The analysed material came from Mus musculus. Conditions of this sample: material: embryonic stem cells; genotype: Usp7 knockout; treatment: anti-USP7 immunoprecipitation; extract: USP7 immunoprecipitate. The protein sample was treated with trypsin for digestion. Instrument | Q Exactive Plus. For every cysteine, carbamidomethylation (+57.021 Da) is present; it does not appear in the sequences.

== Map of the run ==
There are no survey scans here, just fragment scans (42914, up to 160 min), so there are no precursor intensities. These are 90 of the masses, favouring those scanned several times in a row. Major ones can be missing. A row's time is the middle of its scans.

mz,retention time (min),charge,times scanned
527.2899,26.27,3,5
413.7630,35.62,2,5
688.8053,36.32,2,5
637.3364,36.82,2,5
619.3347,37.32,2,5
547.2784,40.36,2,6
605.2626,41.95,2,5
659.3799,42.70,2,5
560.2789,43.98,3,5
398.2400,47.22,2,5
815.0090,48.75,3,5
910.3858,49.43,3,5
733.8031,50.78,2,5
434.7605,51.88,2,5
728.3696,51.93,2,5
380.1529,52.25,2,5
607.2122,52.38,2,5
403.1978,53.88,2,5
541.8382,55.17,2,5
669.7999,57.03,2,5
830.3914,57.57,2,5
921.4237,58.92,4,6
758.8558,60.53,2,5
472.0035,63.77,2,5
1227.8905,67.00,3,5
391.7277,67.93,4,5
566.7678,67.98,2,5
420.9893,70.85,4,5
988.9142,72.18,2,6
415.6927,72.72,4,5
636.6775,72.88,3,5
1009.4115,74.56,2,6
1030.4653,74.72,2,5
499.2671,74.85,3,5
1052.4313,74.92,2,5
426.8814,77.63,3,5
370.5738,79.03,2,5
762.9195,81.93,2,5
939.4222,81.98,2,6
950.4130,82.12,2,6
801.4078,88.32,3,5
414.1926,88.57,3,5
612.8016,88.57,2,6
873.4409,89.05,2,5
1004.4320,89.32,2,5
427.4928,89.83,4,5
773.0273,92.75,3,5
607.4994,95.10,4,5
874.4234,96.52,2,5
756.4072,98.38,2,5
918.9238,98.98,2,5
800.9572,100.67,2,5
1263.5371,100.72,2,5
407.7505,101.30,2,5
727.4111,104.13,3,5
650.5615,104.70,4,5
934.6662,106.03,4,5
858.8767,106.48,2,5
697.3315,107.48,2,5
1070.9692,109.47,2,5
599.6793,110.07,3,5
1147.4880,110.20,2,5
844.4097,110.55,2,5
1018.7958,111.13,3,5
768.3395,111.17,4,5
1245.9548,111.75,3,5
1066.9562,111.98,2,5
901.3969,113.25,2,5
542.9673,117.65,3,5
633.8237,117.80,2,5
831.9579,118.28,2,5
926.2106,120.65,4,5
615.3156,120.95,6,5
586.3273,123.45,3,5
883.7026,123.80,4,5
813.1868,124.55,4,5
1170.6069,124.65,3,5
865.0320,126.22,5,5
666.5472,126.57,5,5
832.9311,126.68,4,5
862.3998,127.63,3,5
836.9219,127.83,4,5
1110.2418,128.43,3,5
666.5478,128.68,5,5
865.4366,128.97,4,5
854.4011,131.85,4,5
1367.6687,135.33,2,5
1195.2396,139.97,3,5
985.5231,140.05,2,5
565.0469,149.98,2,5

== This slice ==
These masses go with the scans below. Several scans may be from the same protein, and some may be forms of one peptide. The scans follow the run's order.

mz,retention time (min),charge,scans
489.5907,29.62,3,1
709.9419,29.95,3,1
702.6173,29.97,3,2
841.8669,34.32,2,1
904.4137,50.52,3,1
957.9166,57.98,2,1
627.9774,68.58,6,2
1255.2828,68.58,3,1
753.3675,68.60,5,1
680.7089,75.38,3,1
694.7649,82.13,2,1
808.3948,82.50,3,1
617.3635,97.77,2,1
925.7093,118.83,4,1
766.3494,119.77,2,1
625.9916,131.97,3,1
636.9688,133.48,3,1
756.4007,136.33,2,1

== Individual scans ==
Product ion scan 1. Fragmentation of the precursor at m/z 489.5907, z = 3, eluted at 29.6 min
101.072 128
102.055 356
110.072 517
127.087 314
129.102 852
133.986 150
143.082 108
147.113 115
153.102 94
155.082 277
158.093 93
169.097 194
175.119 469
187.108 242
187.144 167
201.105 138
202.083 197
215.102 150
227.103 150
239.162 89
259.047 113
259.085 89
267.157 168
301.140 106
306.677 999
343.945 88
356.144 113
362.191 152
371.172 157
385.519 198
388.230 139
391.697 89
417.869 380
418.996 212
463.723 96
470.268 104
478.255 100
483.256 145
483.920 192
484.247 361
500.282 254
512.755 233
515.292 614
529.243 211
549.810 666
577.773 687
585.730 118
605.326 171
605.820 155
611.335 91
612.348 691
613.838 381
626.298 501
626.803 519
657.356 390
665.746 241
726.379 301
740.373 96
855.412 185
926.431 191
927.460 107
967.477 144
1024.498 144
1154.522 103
Match: KSNLGPEEPPKDR
P(correct): 99%
Peak annotations:
101.072 128 = ?
102.055 356 = immonium E
110.072 517 = ?
127.087 314 = ?
129.102 852 = ?
133.986 150 = ?
143.082 108 = ?
147.113 115 = ?
153.102 94 = ?
155.082 277 = ?
158.093 93 = y1-NH3
169.097 194 = ?
175.119 469 = y1
187.108 242 = ?
187.144 167 = ?
201.105 138 = ?
202.083 197 = ?
215.102 150 = ?
227.103 150 = ?
239.162 89 = ?
259.047 113 = ?
259.085 89 = ?
267.157 168 = ?
301.140 106 = ?
306.677 999 = y5++
343.945 88 = ?
356.144 113 = PEE internal
362.191 152 = y6-H2O++
371.172 157 = ?
385.519 198 = ?
388.230 139 = ?
391.697 89 = ?
417.869 380 = ?
418.996 212 = ?
463.723 96 = ?
470.268 104 = ?
478.255 100 = ?
483.256 145 = b5-NH3
483.920 192 = precursor-NH3+++
484.247 361 = y8++
500.282 254 = b5
512.755 233 = y9++
515.292 614 = y4
529.243 211 = ?
549.810 666 = ?
577.773 687 = ?
585.730 118 = ?
605.326 171 = ?
605.820 155 = ?
611.335 91 = ?
612.348 691 = y5
613.838 381 = ?
626.298 501 = ?
626.803 519 = ?
657.356 390 = ?
665.746 241 = ?
726.379 301 = b7
740.373 96 = ?
855.412 185 = b8
926.431 191 = ?
927.460 107 = ?
967.477 144 = y8
1024.498 144 = y9
1154.522 103 = ?

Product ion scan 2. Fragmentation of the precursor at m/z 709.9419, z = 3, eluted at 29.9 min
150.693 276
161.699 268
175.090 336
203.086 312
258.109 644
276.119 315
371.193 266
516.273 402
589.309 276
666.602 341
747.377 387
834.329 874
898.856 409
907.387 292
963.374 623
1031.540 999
Match: MAEEGGGGHGDGGSCSAAGSAQR + a sodium ion in place of a proton (+21.982 Da) (site open)
P(correct): 40%
Peak annotations:
150.693 276 = ?
161.699 268 = ?
175.090 336 = a2
203.086 312 = b2
258.109 644 = ?
276.119 315 = ?
371.193 266 = ?
516.273 402 = ?
589.309 276 = y6
666.602 341 = ?
747.377 387 = y8
834.329 874 = y19++
898.856 409 = y20++
907.387 292 = ?
963.374 623 = y21++
1031.540 999 = ?

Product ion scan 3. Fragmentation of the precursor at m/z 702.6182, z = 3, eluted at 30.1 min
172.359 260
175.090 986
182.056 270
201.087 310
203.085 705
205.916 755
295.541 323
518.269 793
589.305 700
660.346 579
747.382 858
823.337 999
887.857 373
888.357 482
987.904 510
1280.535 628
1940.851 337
Match: MAEEGGGGHGDGGSCSAAGSAQR
P(correct): 90%
Peak annotations:
172.359 260 = ?
175.090 986 = a2
182.056 270 = ?
201.087 310 = AE internal
203.085 705 = b2
205.916 755 = ?
295.541 323 = ?
518.269 793 = y5
589.305 700 = y6
660.346 579 = y7
747.382 858 = y8
823.337 999 = y19++
887.857 373 = y20++
888.357 482 = y20++ isotope
987.904 510 = y22++
1280.535 628 = y14
1940.851 337 = ?

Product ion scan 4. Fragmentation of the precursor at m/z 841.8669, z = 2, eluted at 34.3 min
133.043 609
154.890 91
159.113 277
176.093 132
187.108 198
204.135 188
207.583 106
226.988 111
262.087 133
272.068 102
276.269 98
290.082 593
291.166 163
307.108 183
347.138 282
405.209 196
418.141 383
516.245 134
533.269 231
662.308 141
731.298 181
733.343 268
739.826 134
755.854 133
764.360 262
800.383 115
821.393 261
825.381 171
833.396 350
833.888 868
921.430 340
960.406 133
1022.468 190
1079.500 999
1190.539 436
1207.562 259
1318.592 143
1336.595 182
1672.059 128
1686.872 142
Match: SVCEQGTSTAEQNSGK
P(correct): 99%
Peak annotations:
133.043 609 = immonium C(cam)
154.890 91 = ?
159.113 277 = a2
176.093 132 = ?
187.108 198 = b2
204.135 188 = y2
207.583 106 = ?
226.988 111 = ?
262.087 133 = CE-CO internal
272.068 102 = CE-H2O internal
276.269 98 = ?
290.082 593 = CE internal
291.166 163 = y3
307.108 183 = ?
347.138 282 = b3
405.209 196 = y4
418.141 383 = CEQ internal
516.245 134 = y5-NH3
533.269 231 = y5
662.308 141 = y6
731.298 181 = ?
733.343 268 = y7
739.826 134 = y14-H2O++
755.854 133 = ?
764.360 262 = ?
800.383 115 = ?
821.393 261 = ?
825.381 171 = ?
833.396 350 = ?
833.888 868 = ?
921.430 340 = y9
960.406 133 = ?
1022.468 190 = y10
1079.500 999 = y11
1190.539 436 = y12-NH3
1207.562 259 = y12
1318.592 143 = y13-H2O
1336.595 182 = y13
1672.059 128 = ?
1686.872 142 = ?

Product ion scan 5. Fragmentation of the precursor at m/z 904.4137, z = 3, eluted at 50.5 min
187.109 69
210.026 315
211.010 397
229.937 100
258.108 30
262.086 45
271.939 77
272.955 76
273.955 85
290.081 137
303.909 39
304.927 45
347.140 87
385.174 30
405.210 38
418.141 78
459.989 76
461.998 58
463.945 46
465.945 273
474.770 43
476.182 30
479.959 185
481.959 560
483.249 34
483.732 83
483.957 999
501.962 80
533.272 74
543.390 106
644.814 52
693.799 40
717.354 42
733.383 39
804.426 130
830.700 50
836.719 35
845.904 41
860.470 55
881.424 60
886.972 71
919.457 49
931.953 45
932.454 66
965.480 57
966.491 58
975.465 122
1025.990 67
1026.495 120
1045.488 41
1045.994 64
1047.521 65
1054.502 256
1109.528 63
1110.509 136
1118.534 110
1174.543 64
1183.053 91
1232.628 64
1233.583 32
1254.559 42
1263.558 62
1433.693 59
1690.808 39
Relative to scan 4, the neutral mass is about 1028.50 Da heavier. The peaks in common include that scan's b2 and b3. Moved by the same mass: that scan's y2 to 1232.628 (y11 here), y4 to 1433.693 (y13 here), y6 to 1690.808 (y15 here).
Match: SVCEQGTSTAEQNSGKQDATVQTER
P(correct): 99%
Peak annotations:
187.109 69 = b2
210.026 315 = ?
211.010 397 = ?
229.937 100 = ?
258.108 30 = ?
262.086 45 = ?
271.939 77 = ?
272.955 76 = ?
273.955 85 = ?
290.081 137 = ?
303.909 39 = ?
304.927 45 = ?
347.140 87 = b3
385.174 30 = ?
405.210 38 = y3
418.141 78 = CEQ internal
459.989 76 = ?
461.998 58 = ?
463.945 46 = ?
465.945 273 = ?
474.770 43 = ?
476.182 30 = b4
479.959 185 = ?
481.959 560 = ?
483.249 34 = ?
483.732 83 = ?
483.957 999 = ?
501.962 80 = ?
533.272 74 = y4
543.390 106 = ?
644.814 52 = ?
693.799 40 = ?
717.354 42 = y13++
733.383 39 = y6
804.426 130 = y7
830.700 50 = ?
836.719 35 = ?
845.904 41 = y15++
860.470 55 = ?
881.424 60 = y16++
886.972 71 = ?
919.457 49 = y8
931.953 45 = y17++
932.454 66 = y17++ isotope
965.480 57 = ?
966.491 58 = ?
975.465 122 = y18++
1025.990 67 = y19++
1026.495 120 = y19++ isotope
1045.488 41 = y20-H2O++
1045.994 64 = y20-NH3++
1047.521 65 = y9
1054.502 256 = y20++
1109.528 63 = y21-H2O++
1110.509 136 = ?
1118.534 110 = y21++
1174.543 64 = y22-NH3++
1183.053 91 = y22++
1232.628 64 = y11
1233.583 32 = ?
1254.559 42 = y23-NH3++
1263.558 62 = ?
1433.693 59 = y13
1690.808 39 = y15

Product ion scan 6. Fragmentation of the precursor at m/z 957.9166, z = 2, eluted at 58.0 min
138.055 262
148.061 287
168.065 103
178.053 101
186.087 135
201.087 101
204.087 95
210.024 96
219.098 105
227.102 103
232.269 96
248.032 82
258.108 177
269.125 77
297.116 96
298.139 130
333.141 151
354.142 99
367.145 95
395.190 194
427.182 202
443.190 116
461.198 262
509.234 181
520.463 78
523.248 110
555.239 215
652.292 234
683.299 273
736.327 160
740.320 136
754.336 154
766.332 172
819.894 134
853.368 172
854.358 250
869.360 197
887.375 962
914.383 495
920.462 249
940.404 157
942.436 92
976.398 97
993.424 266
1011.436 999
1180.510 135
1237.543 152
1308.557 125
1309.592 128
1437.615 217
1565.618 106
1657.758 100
Match: unassigned

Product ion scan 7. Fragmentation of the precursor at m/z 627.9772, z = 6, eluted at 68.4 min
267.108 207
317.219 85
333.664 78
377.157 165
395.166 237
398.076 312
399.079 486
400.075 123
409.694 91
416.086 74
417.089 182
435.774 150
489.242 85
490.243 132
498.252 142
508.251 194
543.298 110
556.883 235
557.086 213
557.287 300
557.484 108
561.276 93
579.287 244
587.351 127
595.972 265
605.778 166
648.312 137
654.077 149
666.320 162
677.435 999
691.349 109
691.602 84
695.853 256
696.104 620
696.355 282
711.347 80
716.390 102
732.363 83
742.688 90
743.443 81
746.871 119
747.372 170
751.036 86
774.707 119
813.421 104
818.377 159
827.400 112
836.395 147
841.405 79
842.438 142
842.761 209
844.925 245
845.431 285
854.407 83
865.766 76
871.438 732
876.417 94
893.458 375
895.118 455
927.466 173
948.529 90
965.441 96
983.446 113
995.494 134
Match: EHQLASSTEPASSSRPPSQPPVPRPEHCEGAAAGLK
P(correct): 99%
Peak annotations:
267.108 207 = b2
317.219 85 = y3
333.664 78 = b6++
377.157 165 = b3-H2O
395.166 237 = b3
398.076 312 = ?
399.079 486 = ?
400.075 123 = ?
409.694 91 = ?
416.086 74 = ?
417.089 182 = ?
435.774 150 = ?
489.242 85 = ?
490.243 132 = b4-H2O
498.252 142 = y14+++
508.251 194 = b4
543.298 110 = ?
556.883 235 = ?
557.086 213 = ?
557.287 300 = ?
557.484 108 = ?
561.276 93 = b5-H2O
579.287 244 = b5
587.351 127 = y7
595.972 265 = y17+++
605.778 166 = ?
648.312 137 = b6-H2O
654.077 149 = ?
666.320 162 = b6
677.435 999 = ?
691.349 109 = ?
691.602 84 = ?
695.853 256 = ?
696.104 620 = ?
696.355 282 = ?
711.347 80 = ?
716.390 102 = y8
732.363 83 = y21+++
742.688 90 = ?
743.443 81 = ?
746.871 119 = y14++
747.372 170 = y14++ isotope
751.036 86 = ?
774.707 119 = ?
813.421 104 = y23+++
818.377 159 = ?
827.400 112 = ?
836.395 147 = b8-H2O
841.405 79 = ?
842.438 142 = y24+++
842.761 209 = ?
844.925 245 = y16++
845.431 285 = y16++ isotope
854.407 83 = b8
865.766 76 = ?
871.438 732 = y25+++
876.417 94 = y9
893.458 375 = y17++
895.118 455 = y26+++
927.466 173 = y27+++
948.529 90 = ?
965.441 96 = b9-H2O
983.446 113 = b9
995.494 134 = ?

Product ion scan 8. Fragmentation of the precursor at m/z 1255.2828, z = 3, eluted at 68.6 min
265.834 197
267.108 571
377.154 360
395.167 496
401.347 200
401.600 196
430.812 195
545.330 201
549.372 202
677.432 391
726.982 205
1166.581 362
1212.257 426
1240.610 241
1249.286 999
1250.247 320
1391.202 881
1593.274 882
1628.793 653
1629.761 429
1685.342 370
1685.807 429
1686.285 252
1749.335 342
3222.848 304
Match: EHQLASSTEPASSSRPPSQ[Deamidated]PPVPRPEHCEGAAAGLK
P(correct): 30%
Peak annotations:
265.834 197 = ?
267.108 571 = b2
377.154 360 = b3-H2O
395.167 496 = b3
401.347 200 = ?
401.600 196 = ?
430.812 195 = ?
545.330 201 = ?
549.372 202 = ?
677.432 391 = ?
726.982 205 = ?
1166.581 362 = y34+++
1212.257 426 = y35+++
1240.610 241 = ?
1249.286 999 = precursor-H2O+++
1250.247 320 = ?
1391.202 881 = y27++
1593.274 882 = y31++
1628.793 653 = y32++
1629.761 429 = ?
1685.342 370 = y33++
1685.807 429 = ?
1686.285 252 = ?
1749.335 342 = y34++
3222.848 304 = ?

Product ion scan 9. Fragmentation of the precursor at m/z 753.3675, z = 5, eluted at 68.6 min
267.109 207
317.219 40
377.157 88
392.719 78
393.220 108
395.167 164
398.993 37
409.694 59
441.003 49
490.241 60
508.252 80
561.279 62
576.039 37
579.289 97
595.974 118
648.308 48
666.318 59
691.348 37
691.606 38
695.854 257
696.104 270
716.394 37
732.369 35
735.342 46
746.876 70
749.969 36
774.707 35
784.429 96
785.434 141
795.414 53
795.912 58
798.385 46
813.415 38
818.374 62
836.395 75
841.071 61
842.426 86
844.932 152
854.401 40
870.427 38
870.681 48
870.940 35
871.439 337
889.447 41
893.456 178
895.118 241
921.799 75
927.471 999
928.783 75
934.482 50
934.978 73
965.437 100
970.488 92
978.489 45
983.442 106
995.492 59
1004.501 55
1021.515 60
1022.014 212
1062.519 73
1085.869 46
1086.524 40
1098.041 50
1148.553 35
Same neutral mass as scan 7, at another charge and at about the same time. Shared peaks include that scan's y17++, y17+++, y21+++, y23+++, y24+++, y25+++, y26+++ and y27+++.
Match: EHQLASSTEPASSSRPPSQPPVPRPEHCEGAAAGLK
P(correct): 99%
Peak annotations:
267.109 207 = b2
317.219 40 = y3
377.157 88 = b3-H2O
392.719 78 = ?
393.220 108 = ?
395.167 164 = b3
398.993 37 = ?
409.694 59 = ?
441.003 49 = ?
490.241 60 = b4-H2O
508.252 80 = b4
561.279 62 = b5-H2O
576.039 37 = ?
579.289 97 = b5
595.974 118 = y17+++
648.308 48 = b6-H2O
666.318 59 = b6
691.348 37 = ?
691.606 38 = ?
695.854 257 = ?
696.104 270 = ?
716.394 37 = y8
732.369 35 = y21+++
735.342 46 = b7-H2O
746.876 70 = y14++
749.969 36 = precursor-NH3^5
774.707 35 = ?
784.429 96 = ?
785.434 141 = ?
795.414 53 = ?
795.912 58 = ?
798.385 46 = ?
813.415 38 = y23+++
818.374 62 = ?
836.395 75 = b8-H2O
841.071 61 = ?
842.426 86 = y24+++
844.932 152 = y16++
854.401 40 = b8
870.427 38 = ?
870.681 48 = ?
870.940 35 = ?
871.439 337 = y25+++
889.447 41 = ?
893.456 178 = y17++
895.118 241 = y26+++
921.799 75 = ?
927.471 999 = y27+++
928.783 75 = ?
934.482 50 = ?
934.978 73 = ?
965.437 100 = b9-H2O
970.488 92 = y28+++
978.489 45 = ?
983.442 106 = b9
995.492 59 = ?
1004.501 55 = ?
1021.515 60 = ?
1022.014 212 = ?
1062.519 73 = ?
1085.869 46 = y32+++
1086.524 40 = b21++
1098.041 50 = ?
1148.553 35 = ?

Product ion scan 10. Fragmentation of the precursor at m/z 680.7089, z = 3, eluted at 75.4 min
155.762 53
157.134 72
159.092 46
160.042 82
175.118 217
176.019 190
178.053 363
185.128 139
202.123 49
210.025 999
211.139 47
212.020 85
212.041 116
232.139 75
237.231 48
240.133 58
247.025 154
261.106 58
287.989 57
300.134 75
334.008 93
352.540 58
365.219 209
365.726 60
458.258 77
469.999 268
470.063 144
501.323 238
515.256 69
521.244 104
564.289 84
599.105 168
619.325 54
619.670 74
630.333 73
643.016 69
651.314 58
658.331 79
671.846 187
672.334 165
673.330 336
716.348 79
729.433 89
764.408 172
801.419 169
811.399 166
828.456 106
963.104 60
Match: LAAEKGIDLTQVKGTGPEGR
P(correct): 90%
Peak annotations:
155.762 53 = ?
157.134 72 = a2
159.092 46 = ?
160.042 82 = ?
175.118 217 = y1
176.019 190 = ?
178.053 363 = ?
185.128 139 = b2
202.123 49 = ?
210.025 999 = ?
211.139 47 = ?
212.020 85 = ?
212.041 116 = ?
232.139 75 = y2
237.231 48 = ?
240.133 58 = ?
247.025 154 = ?
261.106 58 = ?
287.989 57 = ?
300.134 75 = ?
334.008 93 = ?
352.540 58 = ?
365.219 209 = ?
365.726 60 = ?
458.258 77 = ?
469.999 268 = ?
470.063 144 = ?
501.323 238 = ?
515.256 69 = y5
521.244 104 = ?
564.289 84 = ?
599.105 168 = ?
619.325 54 = ?
619.670 74 = ?
630.333 73 = ?
643.016 69 = ?
651.314 58 = ?
658.331 79 = ?
671.846 187 = ?
672.334 165 = ?
673.330 336 = y7
716.348 79 = ?
729.433 89 = ?
764.408 172 = y15++
801.419 169 = y8
811.399 166 = ?
828.456 106 = y16++
963.104 60 = ?

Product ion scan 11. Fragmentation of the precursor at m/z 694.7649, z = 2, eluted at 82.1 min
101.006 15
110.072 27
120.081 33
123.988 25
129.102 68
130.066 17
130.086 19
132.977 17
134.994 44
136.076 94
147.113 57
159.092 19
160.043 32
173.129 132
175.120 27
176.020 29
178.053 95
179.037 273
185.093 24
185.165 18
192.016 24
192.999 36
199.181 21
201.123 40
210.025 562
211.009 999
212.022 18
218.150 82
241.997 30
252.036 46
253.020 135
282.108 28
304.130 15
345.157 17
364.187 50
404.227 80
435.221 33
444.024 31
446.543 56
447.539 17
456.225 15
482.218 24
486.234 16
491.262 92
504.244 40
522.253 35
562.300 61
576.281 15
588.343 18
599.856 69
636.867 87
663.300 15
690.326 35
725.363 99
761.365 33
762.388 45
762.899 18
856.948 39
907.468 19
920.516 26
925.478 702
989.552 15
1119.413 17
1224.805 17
Match: unknown

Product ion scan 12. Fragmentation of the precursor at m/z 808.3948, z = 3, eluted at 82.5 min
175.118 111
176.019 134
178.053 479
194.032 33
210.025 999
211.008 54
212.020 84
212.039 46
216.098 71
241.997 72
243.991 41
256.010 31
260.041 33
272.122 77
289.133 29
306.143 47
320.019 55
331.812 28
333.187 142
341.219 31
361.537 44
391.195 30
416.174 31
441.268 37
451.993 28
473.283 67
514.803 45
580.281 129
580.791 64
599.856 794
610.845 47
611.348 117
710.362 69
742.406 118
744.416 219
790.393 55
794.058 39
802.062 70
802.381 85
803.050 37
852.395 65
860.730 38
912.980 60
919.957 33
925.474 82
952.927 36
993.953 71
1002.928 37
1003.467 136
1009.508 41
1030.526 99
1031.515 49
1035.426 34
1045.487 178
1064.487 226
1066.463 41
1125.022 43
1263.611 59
Match: FGTLGSRPGQFDRPAGVACDASR as its M+1 isotope
P(correct): 90%
Peak annotations:
175.118 111 = y1
176.019 134 = ?
178.053 479 = ?
194.032 33 = ?
210.025 999 = ?
211.008 54 = ?
212.020 84 = ?
212.039 46 = ?
216.098 71 = y4-NH3++
241.997 72 = ?
243.991 41 = ?
256.010 31 = ?
260.041 33 = ?
272.122 77 = ?
289.133 29 = ?
306.143 47 = b3
320.019 55 = ?
331.812 28 = ?
333.187 142 = y3
341.219 31 = ?
361.537 44 = ?
391.195 30 = ?
416.174 31 = ?
441.268 37 = ?
451.993 28 = ?
473.283 67 = ?
514.803 45 = ?
580.281 129 = y11++
580.791 64 = ?
599.856 794 = ?
610.845 47 = ?
611.348 117 = ?
710.362 69 = b13++
742.406 118 = ?
744.416 219 = ?
790.393 55 = ?
794.058 39 = ?
802.062 70 = precursor-H2O+++
802.381 85 = precursor-NH3+++
803.050 37 = ?
852.395 65 = y16++
860.730 38 = ?
912.980 60 = ?
919.957 33 = ?
925.474 82 = ?
952.927 36 = ?
993.953 71 = y19-NH3++
1002.928 37 = ?
1003.467 136 = y10
1009.508 41 = ?
1030.526 99 = ?
1031.515 49 = ?
1035.426 34 = ?
1045.487 178 = b20++
1064.487 226 = ?
1066.463 41 = ?
1125.022 43 = ?
1263.611 59 = b12

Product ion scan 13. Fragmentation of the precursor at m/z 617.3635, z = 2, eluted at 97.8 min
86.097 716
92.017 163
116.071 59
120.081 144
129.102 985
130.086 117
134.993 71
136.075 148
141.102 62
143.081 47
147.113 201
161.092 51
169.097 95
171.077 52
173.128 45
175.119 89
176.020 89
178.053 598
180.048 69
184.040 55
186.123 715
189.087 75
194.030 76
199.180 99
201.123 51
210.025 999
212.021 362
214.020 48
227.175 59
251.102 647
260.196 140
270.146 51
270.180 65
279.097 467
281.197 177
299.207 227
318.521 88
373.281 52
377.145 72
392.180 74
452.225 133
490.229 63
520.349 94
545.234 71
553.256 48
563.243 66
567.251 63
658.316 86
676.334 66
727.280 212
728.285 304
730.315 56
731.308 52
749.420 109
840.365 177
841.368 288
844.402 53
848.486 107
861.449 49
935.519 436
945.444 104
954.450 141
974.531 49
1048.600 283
Match: GKISVNDFIIK
P(correct): 99%
Peak annotations:
86.097 716 = immonium L/I
92.017 163 = ?
116.071 59 = ?
120.081 144 = immonium F
129.102 985 = y1-H2O
130.086 117 = y1-NH3
134.993 71 = ?
136.075 148 = ?
141.102 62 = ?
143.081 47 = ?
147.113 201 = y1
161.092 51 = ?
169.097 95 = b2-NH3
171.077 52 = ?
173.128 45 = ?
175.119 89 = ?
176.020 89 = ?
178.053 598 = ?
180.048 69 = ?
184.040 55 = ?
186.123 715 = b2
189.087 75 = ?
194.030 76 = ?
199.180 99 = ?
201.123 51 = ?
210.025 999 = ?
212.021 362 = ?
214.020 48 = ?
227.175 59 = ?
251.102 647 = ?
260.196 140 = y2
270.146 51 = ?
270.180 65 = ?
279.097 467 = ?
281.197 177 = b3-H2O
299.207 227 = b3
318.521 88 = ?
373.281 52 = y3
377.145 72 = NDF internal
392.180 74 = ?
452.225 133 = ?
490.229 63 = NDFI internal
520.349 94 = y4
545.234 71 = ?
553.256 48 = ?
563.243 66 = ?
567.251 63 = ?
658.316 86 = ?
676.334 66 = ?
727.280 212 = ?
728.285 304 = ?
730.315 56 = ?
731.308 52 = ?
749.420 109 = y6
840.365 177 = ?
841.368 288 = ?
844.402 53 = ?
848.486 107 = y7
861.449 49 = b8
935.519 436 = y8
945.444 104 = ?
954.450 141 = ?
974.531 49 = b9
1048.600 283 = y9

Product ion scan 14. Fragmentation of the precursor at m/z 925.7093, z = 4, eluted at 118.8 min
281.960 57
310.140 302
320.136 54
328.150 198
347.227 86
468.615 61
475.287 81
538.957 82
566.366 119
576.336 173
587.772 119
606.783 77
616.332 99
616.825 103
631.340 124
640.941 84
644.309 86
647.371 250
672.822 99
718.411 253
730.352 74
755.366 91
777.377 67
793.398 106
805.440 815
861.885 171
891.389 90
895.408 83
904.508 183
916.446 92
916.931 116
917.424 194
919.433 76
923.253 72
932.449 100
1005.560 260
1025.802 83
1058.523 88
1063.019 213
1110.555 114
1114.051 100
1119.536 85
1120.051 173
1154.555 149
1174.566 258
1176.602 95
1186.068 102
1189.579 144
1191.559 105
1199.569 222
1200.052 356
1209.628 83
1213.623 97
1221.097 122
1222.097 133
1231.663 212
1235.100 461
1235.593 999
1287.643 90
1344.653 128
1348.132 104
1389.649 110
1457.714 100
Match: MLMDRPTQSNIGIQTVDHSLCAPETVSAATQTVK
P(correct): 99%
Peak annotations:
281.960 57 = ?
310.140 302 = PET-H2O internal
320.136 54 = ?
328.150 198 = PET internal
347.227 86 = y3
468.615 61 = ?
475.287 81 = y4
538.957 82 = ?
566.366 119 = ?
576.336 173 = y5
587.772 119 = b10++
606.783 77 = ?
616.332 99 = y12++
616.825 103 = ?
631.340 124 = ?
640.941 84 = ?
644.309 86 = b11++
647.371 250 = y6
672.822 99 = b12++
718.411 253 = y7
730.352 74 = ?
755.366 91 = ?
777.377 67 = ?
793.398 106 = b14++
805.440 815 = y8
861.885 171 = ?
891.389 90 = ?
895.408 83 = ?
904.508 183 = y9
916.446 92 = ?
916.931 116 = ?
917.424 194 = ?
919.433 76 = ?
923.253 72 = ?
932.449 100 = ?
1005.560 260 = y10
1025.802 83 = ?
1058.523 88 = ?
1063.019 213 = b19++
1110.555 114 = b20-H2O++
1114.051 100 = ?
1119.536 85 = b20++
1120.051 173 = ?
1154.555 149 = ?
1174.566 258 = ?
1176.602 95 = ?
1186.068 102 = ?
1189.579 144 = ?
1191.559 105 = ?
1199.569 222 = b21++
1200.052 356 = ?
1209.628 83 = ?
1213.623 97 = y12-H2O
1221.097 122 = ?
1222.097 133 = ?
1231.663 212 = y12
1235.100 461 = b22++
1235.593 999 = b22++ isotope
1287.643 90 = b11
1344.653 128 = b12
1348.132 104 = b24++
1389.649 110 = b25-H2O++
1457.714 100 = b13

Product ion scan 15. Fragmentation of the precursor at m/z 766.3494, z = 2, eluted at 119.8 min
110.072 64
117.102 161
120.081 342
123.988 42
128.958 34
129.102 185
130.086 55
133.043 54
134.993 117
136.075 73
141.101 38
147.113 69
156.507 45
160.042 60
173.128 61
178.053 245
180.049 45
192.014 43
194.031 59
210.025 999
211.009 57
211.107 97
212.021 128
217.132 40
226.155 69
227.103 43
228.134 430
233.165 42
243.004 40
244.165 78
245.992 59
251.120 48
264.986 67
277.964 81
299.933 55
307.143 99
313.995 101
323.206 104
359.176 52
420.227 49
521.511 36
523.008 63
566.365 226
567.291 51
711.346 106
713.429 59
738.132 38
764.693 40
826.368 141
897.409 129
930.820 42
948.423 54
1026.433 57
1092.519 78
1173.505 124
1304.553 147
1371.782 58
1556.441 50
Match: VQMFEAN[Deamidated]GSFLCK
P(correct): 99%
Peak annotations:
110.072 64 = ?
117.102 161 = ?
120.081 342 = immonium F
123.988 42 = ?
128.958 34 = ?
129.102 185 = y1-H2O
130.086 55 = y1-NH3
133.043 54 = immonium C(cam)
134.993 117 = ?
136.075 73 = ?
141.101 38 = ?
147.113 69 = y1
156.507 45 = ?
160.042 60 = ?
173.128 61 = ?
178.053 245 = ?
180.049 45 = ?
192.014 43 = ?
194.031 59 = ?
210.025 999 = ?
211.009 57 = ?
211.107 97 = b2-NH3
212.021 128 = ?
217.132 40 = ?
226.155 69 = ?
227.103 43 = ?
228.134 430 = b2
233.165 42 = ?
243.004 40 = ?
244.165 78 = ?
245.992 59 = ?
251.120 48 = ?
264.986 67 = ?
277.964 81 = ?
299.933 55 = ?
307.143 99 = y2
313.995 101 = ?
323.206 104 = ?
359.176 52 = b3
420.227 49 = y3
521.511 36 = ?
523.008 63 = ?
566.365 226 = ?
567.291 51 = y4
711.346 106 = y6
713.429 59 = ?
738.132 38 = ?
764.693 40 = ?
826.368 141 = y7
897.409 129 = y8
930.820 42 = ?
948.423 54 = ?
1026.433 57 = ?
1092.519 78 = ?
1173.505 124 = y10
1304.553 147 = y11
1371.782 58 = ?
1556.441 50 = ?

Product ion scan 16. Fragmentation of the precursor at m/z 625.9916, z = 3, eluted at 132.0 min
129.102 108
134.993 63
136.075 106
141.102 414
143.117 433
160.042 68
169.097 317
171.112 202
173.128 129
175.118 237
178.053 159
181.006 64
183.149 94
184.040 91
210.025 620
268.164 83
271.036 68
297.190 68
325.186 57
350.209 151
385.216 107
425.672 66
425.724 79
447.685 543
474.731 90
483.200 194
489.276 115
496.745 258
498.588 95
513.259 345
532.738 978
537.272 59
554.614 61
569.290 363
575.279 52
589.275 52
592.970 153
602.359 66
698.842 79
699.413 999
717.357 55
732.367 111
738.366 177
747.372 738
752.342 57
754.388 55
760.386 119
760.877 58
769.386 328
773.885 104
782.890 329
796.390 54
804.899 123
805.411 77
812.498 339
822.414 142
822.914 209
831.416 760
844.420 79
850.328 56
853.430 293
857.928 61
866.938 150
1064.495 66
Match: VAPAPAGVFTDIPISNIR with a calcium ion in place of two protons (+37.947 Da); the site is not settled
P(correct): 40%
Peak annotations:
129.102 108 = ?
134.993 63 = ?
136.075 106 = ?
141.102 414 = ?
143.117 433 = a2
160.042 68 = ?
169.097 317 = ?
171.112 202 = b2
173.128 129 = ?
175.118 237 = y1
178.053 159 = ?
181.006 64 = ?
183.149 94 = ?
184.040 91 = ?
210.025 620 = ?
268.164 83 = b3
271.036 68 = ?
297.190 68 = ?
325.186 57 = PAGV internal
350.209 151 = y6++
385.216 107 = y3-NH3
425.672 66 = ?
425.724 79 = ?
447.685 543 = ?
474.731 90 = ?
483.200 194 = ?
489.276 115 = y4
496.745 258 = ?
498.588 95 = ?
513.259 345 = ?
532.738 978 = ?
537.272 59 = ?
554.614 61 = ?
569.290 363 = y16+++
575.279 52 = ?
589.275 52 = ?
592.970 153 = y17+++
602.359 66 = y5
698.842 79 = ?
699.413 999 = y6
717.357 55 = ?
732.367 111 = ?
738.366 177 = ?
747.372 738 = ?
752.342 57 = ?
754.388 55 = ?
760.386 119 = y14-H2O++
760.877 58 = y14-NH3++
769.386 328 = y14++
773.885 104 = ?
782.890 329 = ?
796.390 54 = y15-NH3++
804.899 123 = y15++
805.411 77 = ?
812.498 339 = y7
822.414 142 = ?
822.914 209 = ?
831.416 760 = ?
844.420 79 = y16-H2O++
850.328 56 = ?
853.430 293 = y16++
857.928 61 = ?
866.938 150 = ?
1064.495 66 = ?

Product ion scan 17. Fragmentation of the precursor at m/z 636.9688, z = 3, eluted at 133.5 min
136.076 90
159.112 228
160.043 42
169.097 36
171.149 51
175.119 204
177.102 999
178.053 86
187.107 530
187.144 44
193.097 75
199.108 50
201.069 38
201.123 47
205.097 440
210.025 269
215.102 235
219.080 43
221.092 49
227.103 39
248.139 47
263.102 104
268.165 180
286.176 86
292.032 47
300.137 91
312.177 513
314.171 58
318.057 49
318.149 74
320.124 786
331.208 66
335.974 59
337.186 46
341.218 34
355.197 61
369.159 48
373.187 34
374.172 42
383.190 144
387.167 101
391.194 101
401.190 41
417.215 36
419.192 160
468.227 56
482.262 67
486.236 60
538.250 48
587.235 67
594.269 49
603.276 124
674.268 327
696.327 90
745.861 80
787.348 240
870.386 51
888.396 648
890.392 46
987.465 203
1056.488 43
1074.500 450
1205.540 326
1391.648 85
Match: GFDVVSVMSVTLSCDHR
P(correct): 99%
Peak annotations:
136.076 90 = ?
159.112 228 = VS-CO internal
160.043 42 = ?
169.097 36 = VS-H2O internal
171.149 51 = ?
175.119 204 = y1
177.102 999 = a2
178.053 86 = ?
187.107 530 = VS internal
187.144 44 = ?
193.097 75 = ?
199.108 50 = ?
201.069 38 = MS-H2O internal
201.123 47 = VT internal
205.097 440 = b2
210.025 269 = ?
215.102 235 = DV internal
219.080 43 = MS internal
221.092 49 = ?
227.103 39 = ?
248.139 47 = ?
263.102 104 = FD internal
268.165 180 = VVS-H2O internal
286.176 86 = VVS internal
292.032 47 = ?
300.137 91 = SVM-H2O internal
312.177 513 = y2
314.171 58 = DVV internal
318.057 49 = ?
318.149 74 = SVM internal
320.124 786 = b3
331.208 66 = ?
335.974 59 = ?
337.186 46 = ?
341.218 34 = ?
355.197 61 = ?
369.159 48 = ?
373.187 34 = ?
374.172 42 = ?
383.190 144 = ?
387.167 101 = ?
391.194 101 = ?
401.190 41 = ?
417.215 36 = VSVM internal
419.192 160 = b4
468.227 56 = ?
482.262 67 = ?
486.236 60 = ?
538.250 48 = ?
587.235 67 = y4
594.269 49 = y10-H2O++
603.276 124 = y10++
674.268 327 = y5
696.327 90 = y12++
745.861 80 = y13++
787.348 240 = y6
870.386 51 = y7-H2O
888.396 648 = y7
890.392 46 = ?
987.465 203 = y8
1056.488 43 = y9-H2O
1074.500 450 = y9
1205.540 326 = y10
1391.648 85 = y12

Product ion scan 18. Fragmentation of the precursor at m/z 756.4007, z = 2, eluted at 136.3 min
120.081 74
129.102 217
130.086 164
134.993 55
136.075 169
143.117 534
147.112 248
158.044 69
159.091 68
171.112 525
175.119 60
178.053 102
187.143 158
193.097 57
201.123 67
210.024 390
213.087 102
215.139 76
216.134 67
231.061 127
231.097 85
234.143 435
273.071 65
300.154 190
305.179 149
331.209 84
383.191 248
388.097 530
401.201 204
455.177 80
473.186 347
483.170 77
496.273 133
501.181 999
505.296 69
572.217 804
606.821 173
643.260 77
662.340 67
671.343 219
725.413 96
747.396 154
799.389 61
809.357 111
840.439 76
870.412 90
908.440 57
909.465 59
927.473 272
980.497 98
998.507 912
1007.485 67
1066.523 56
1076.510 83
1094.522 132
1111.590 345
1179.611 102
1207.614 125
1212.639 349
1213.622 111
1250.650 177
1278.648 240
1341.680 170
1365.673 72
Match: GLETIASDVVSLASK with a sodium ion in place of a proton (+21.982 Da) (unlocalised)
P(correct): 90%
Peak annotations:
120.081 74 = ?
129.102 217 = y1-H2O
130.086 164 = y1-NH3
134.993 55 = ?
136.075 169 = ?
143.117 534 = a2
147.112 248 = y1
158.044 69 = ?
159.091 68 = ?
171.112 525 = b2
175.119 60 = ?
178.053 102 = ?
187.143 158 = TI-CO internal
193.097 57 = ?
201.123 67 = SL internal
210.024 390 = ?
213.087 102 = ET-H2O internal
215.139 76 = TI internal
216.134 67 = y2-H2O
231.061 127 = ?
231.097 85 = ET internal
234.143 435 = y2
273.071 65 = ?
300.154 190 = b3
305.179 149 = y3
331.209 84 = ?
383.191 248 = b4-H2O
388.097 530 = ?
401.201 204 = b4
455.177 80 = ?
473.186 347 = ?
483.170 77 = ?
496.273 133 = b5-H2O
501.181 999 = ?
505.296 69 = y5
572.217 804 = ?
606.821 173 = y12++
643.260 77 = ?
662.340 67 = y13-H2O++
671.343 219 = y13++
725.413 96 = ?
747.396 154 = precursor-H2O++
799.389 61 = ?
809.357 111 = b8
840.439 76 = y8
870.412 90 = ?
908.440 57 = ?
909.465 59 = y9-H2O
927.473 272 = y9
980.497 98 = y10-H2O
998.507 912 = y10
1007.485 67 = ?
1066.523 56 = ?
1076.510 83 = b11-H2O
1094.522 132 = b11
1111.590 345 = y11
1179.611 102 = a12
1207.614 125 = b12
1212.639 349 = y12
1213.622 111 = ?
1250.650 177 = a13
1278.648 240 = b13
1341.680 170 = y13
1365.673 72 = b14

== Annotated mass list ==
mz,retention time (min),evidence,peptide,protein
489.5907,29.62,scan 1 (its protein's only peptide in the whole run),KSNLGPEEPPKDR,Fam83d (rests on one peptide)
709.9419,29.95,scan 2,"MAEEGGGGHGDGGSCSAAGSAQR plus a sodium ion in place of a proton (+21.982 Da), site not determined (only a guess)","Fbxo28, if the peptide is right"
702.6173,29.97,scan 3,MAEEGGGGHGDGGSCSAAGSAQR,Fbxo28
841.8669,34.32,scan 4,SVCEQGTSTAEQNSGK,Tp53bp1
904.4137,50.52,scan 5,SVCEQGTSTAEQNSGKQDATVQTER,Tp53bp1
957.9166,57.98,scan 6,unlabelled,-
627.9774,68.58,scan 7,EHQLASSTEPASSSRPPSQPPVPRPEHCEGAAAGLK,Znrd2
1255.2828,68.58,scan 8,EHQLASSTEPASSSRPPSQ[Deamidated]PPVPRPEHCEGAAAGLK (only a guess),"Znrd2, if the peptide is right"
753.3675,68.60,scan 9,EHQLASSTEPASSSRPPSQPPVPRPEHCEGAAAGLK,Znrd2
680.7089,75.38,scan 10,LAAEKGIDLTQVKGTGPEGR,Dlat
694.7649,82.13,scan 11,unlabelled,-
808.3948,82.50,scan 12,FGTLGSRPGQFDRPAGVACDASR as its M+1 isotope,Trim71
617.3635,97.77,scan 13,GKISVNDFIIK,Dlat
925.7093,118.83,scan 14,MLMDRPTQSNIGIQTVDHSLCAPETVSAATQTVK,Tp53bp1
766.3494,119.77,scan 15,VQMFEAN[Deamidated]GSFLCK,Trim71
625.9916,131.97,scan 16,VAPAPAGVFTDIPISNIR with a calcium ion in place of two protons (+37.947 Da); the site is not settled (only a guess),"Dlat, if the peptide is right"
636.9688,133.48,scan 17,GFDVVSVMSVTLSCDHR,a variant or close relative of Dlat
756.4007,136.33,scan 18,"GLETIASDVVSLASK and a sodium ion in place of a proton (+21.982 Da), position not fixed by the fragments",Dlat

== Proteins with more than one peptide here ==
- Scans 4, 5 and 14: 3 peptides of TP53-binding protein 1 (Tp53bp1, P70399). These scans cover residues 1139-1197 of its 1969 residues.
- Scans 10, 13, 17 and 18: 4 peptides of Dihydrolipoyllysine-residue acetyltransferase component of pyruvate dehydrogenase complex, mitochondrial (Dlat, Q8BMF4) or of its close relatives. Scan 16 may belong here too.
- Scans 12 and 15: 2 peptides of E3 ubiquitin-protein ligase TRIM71 (Trim71, Q1PSW8). These scans cover residues 630-652 and 805-817 of its 855 residues.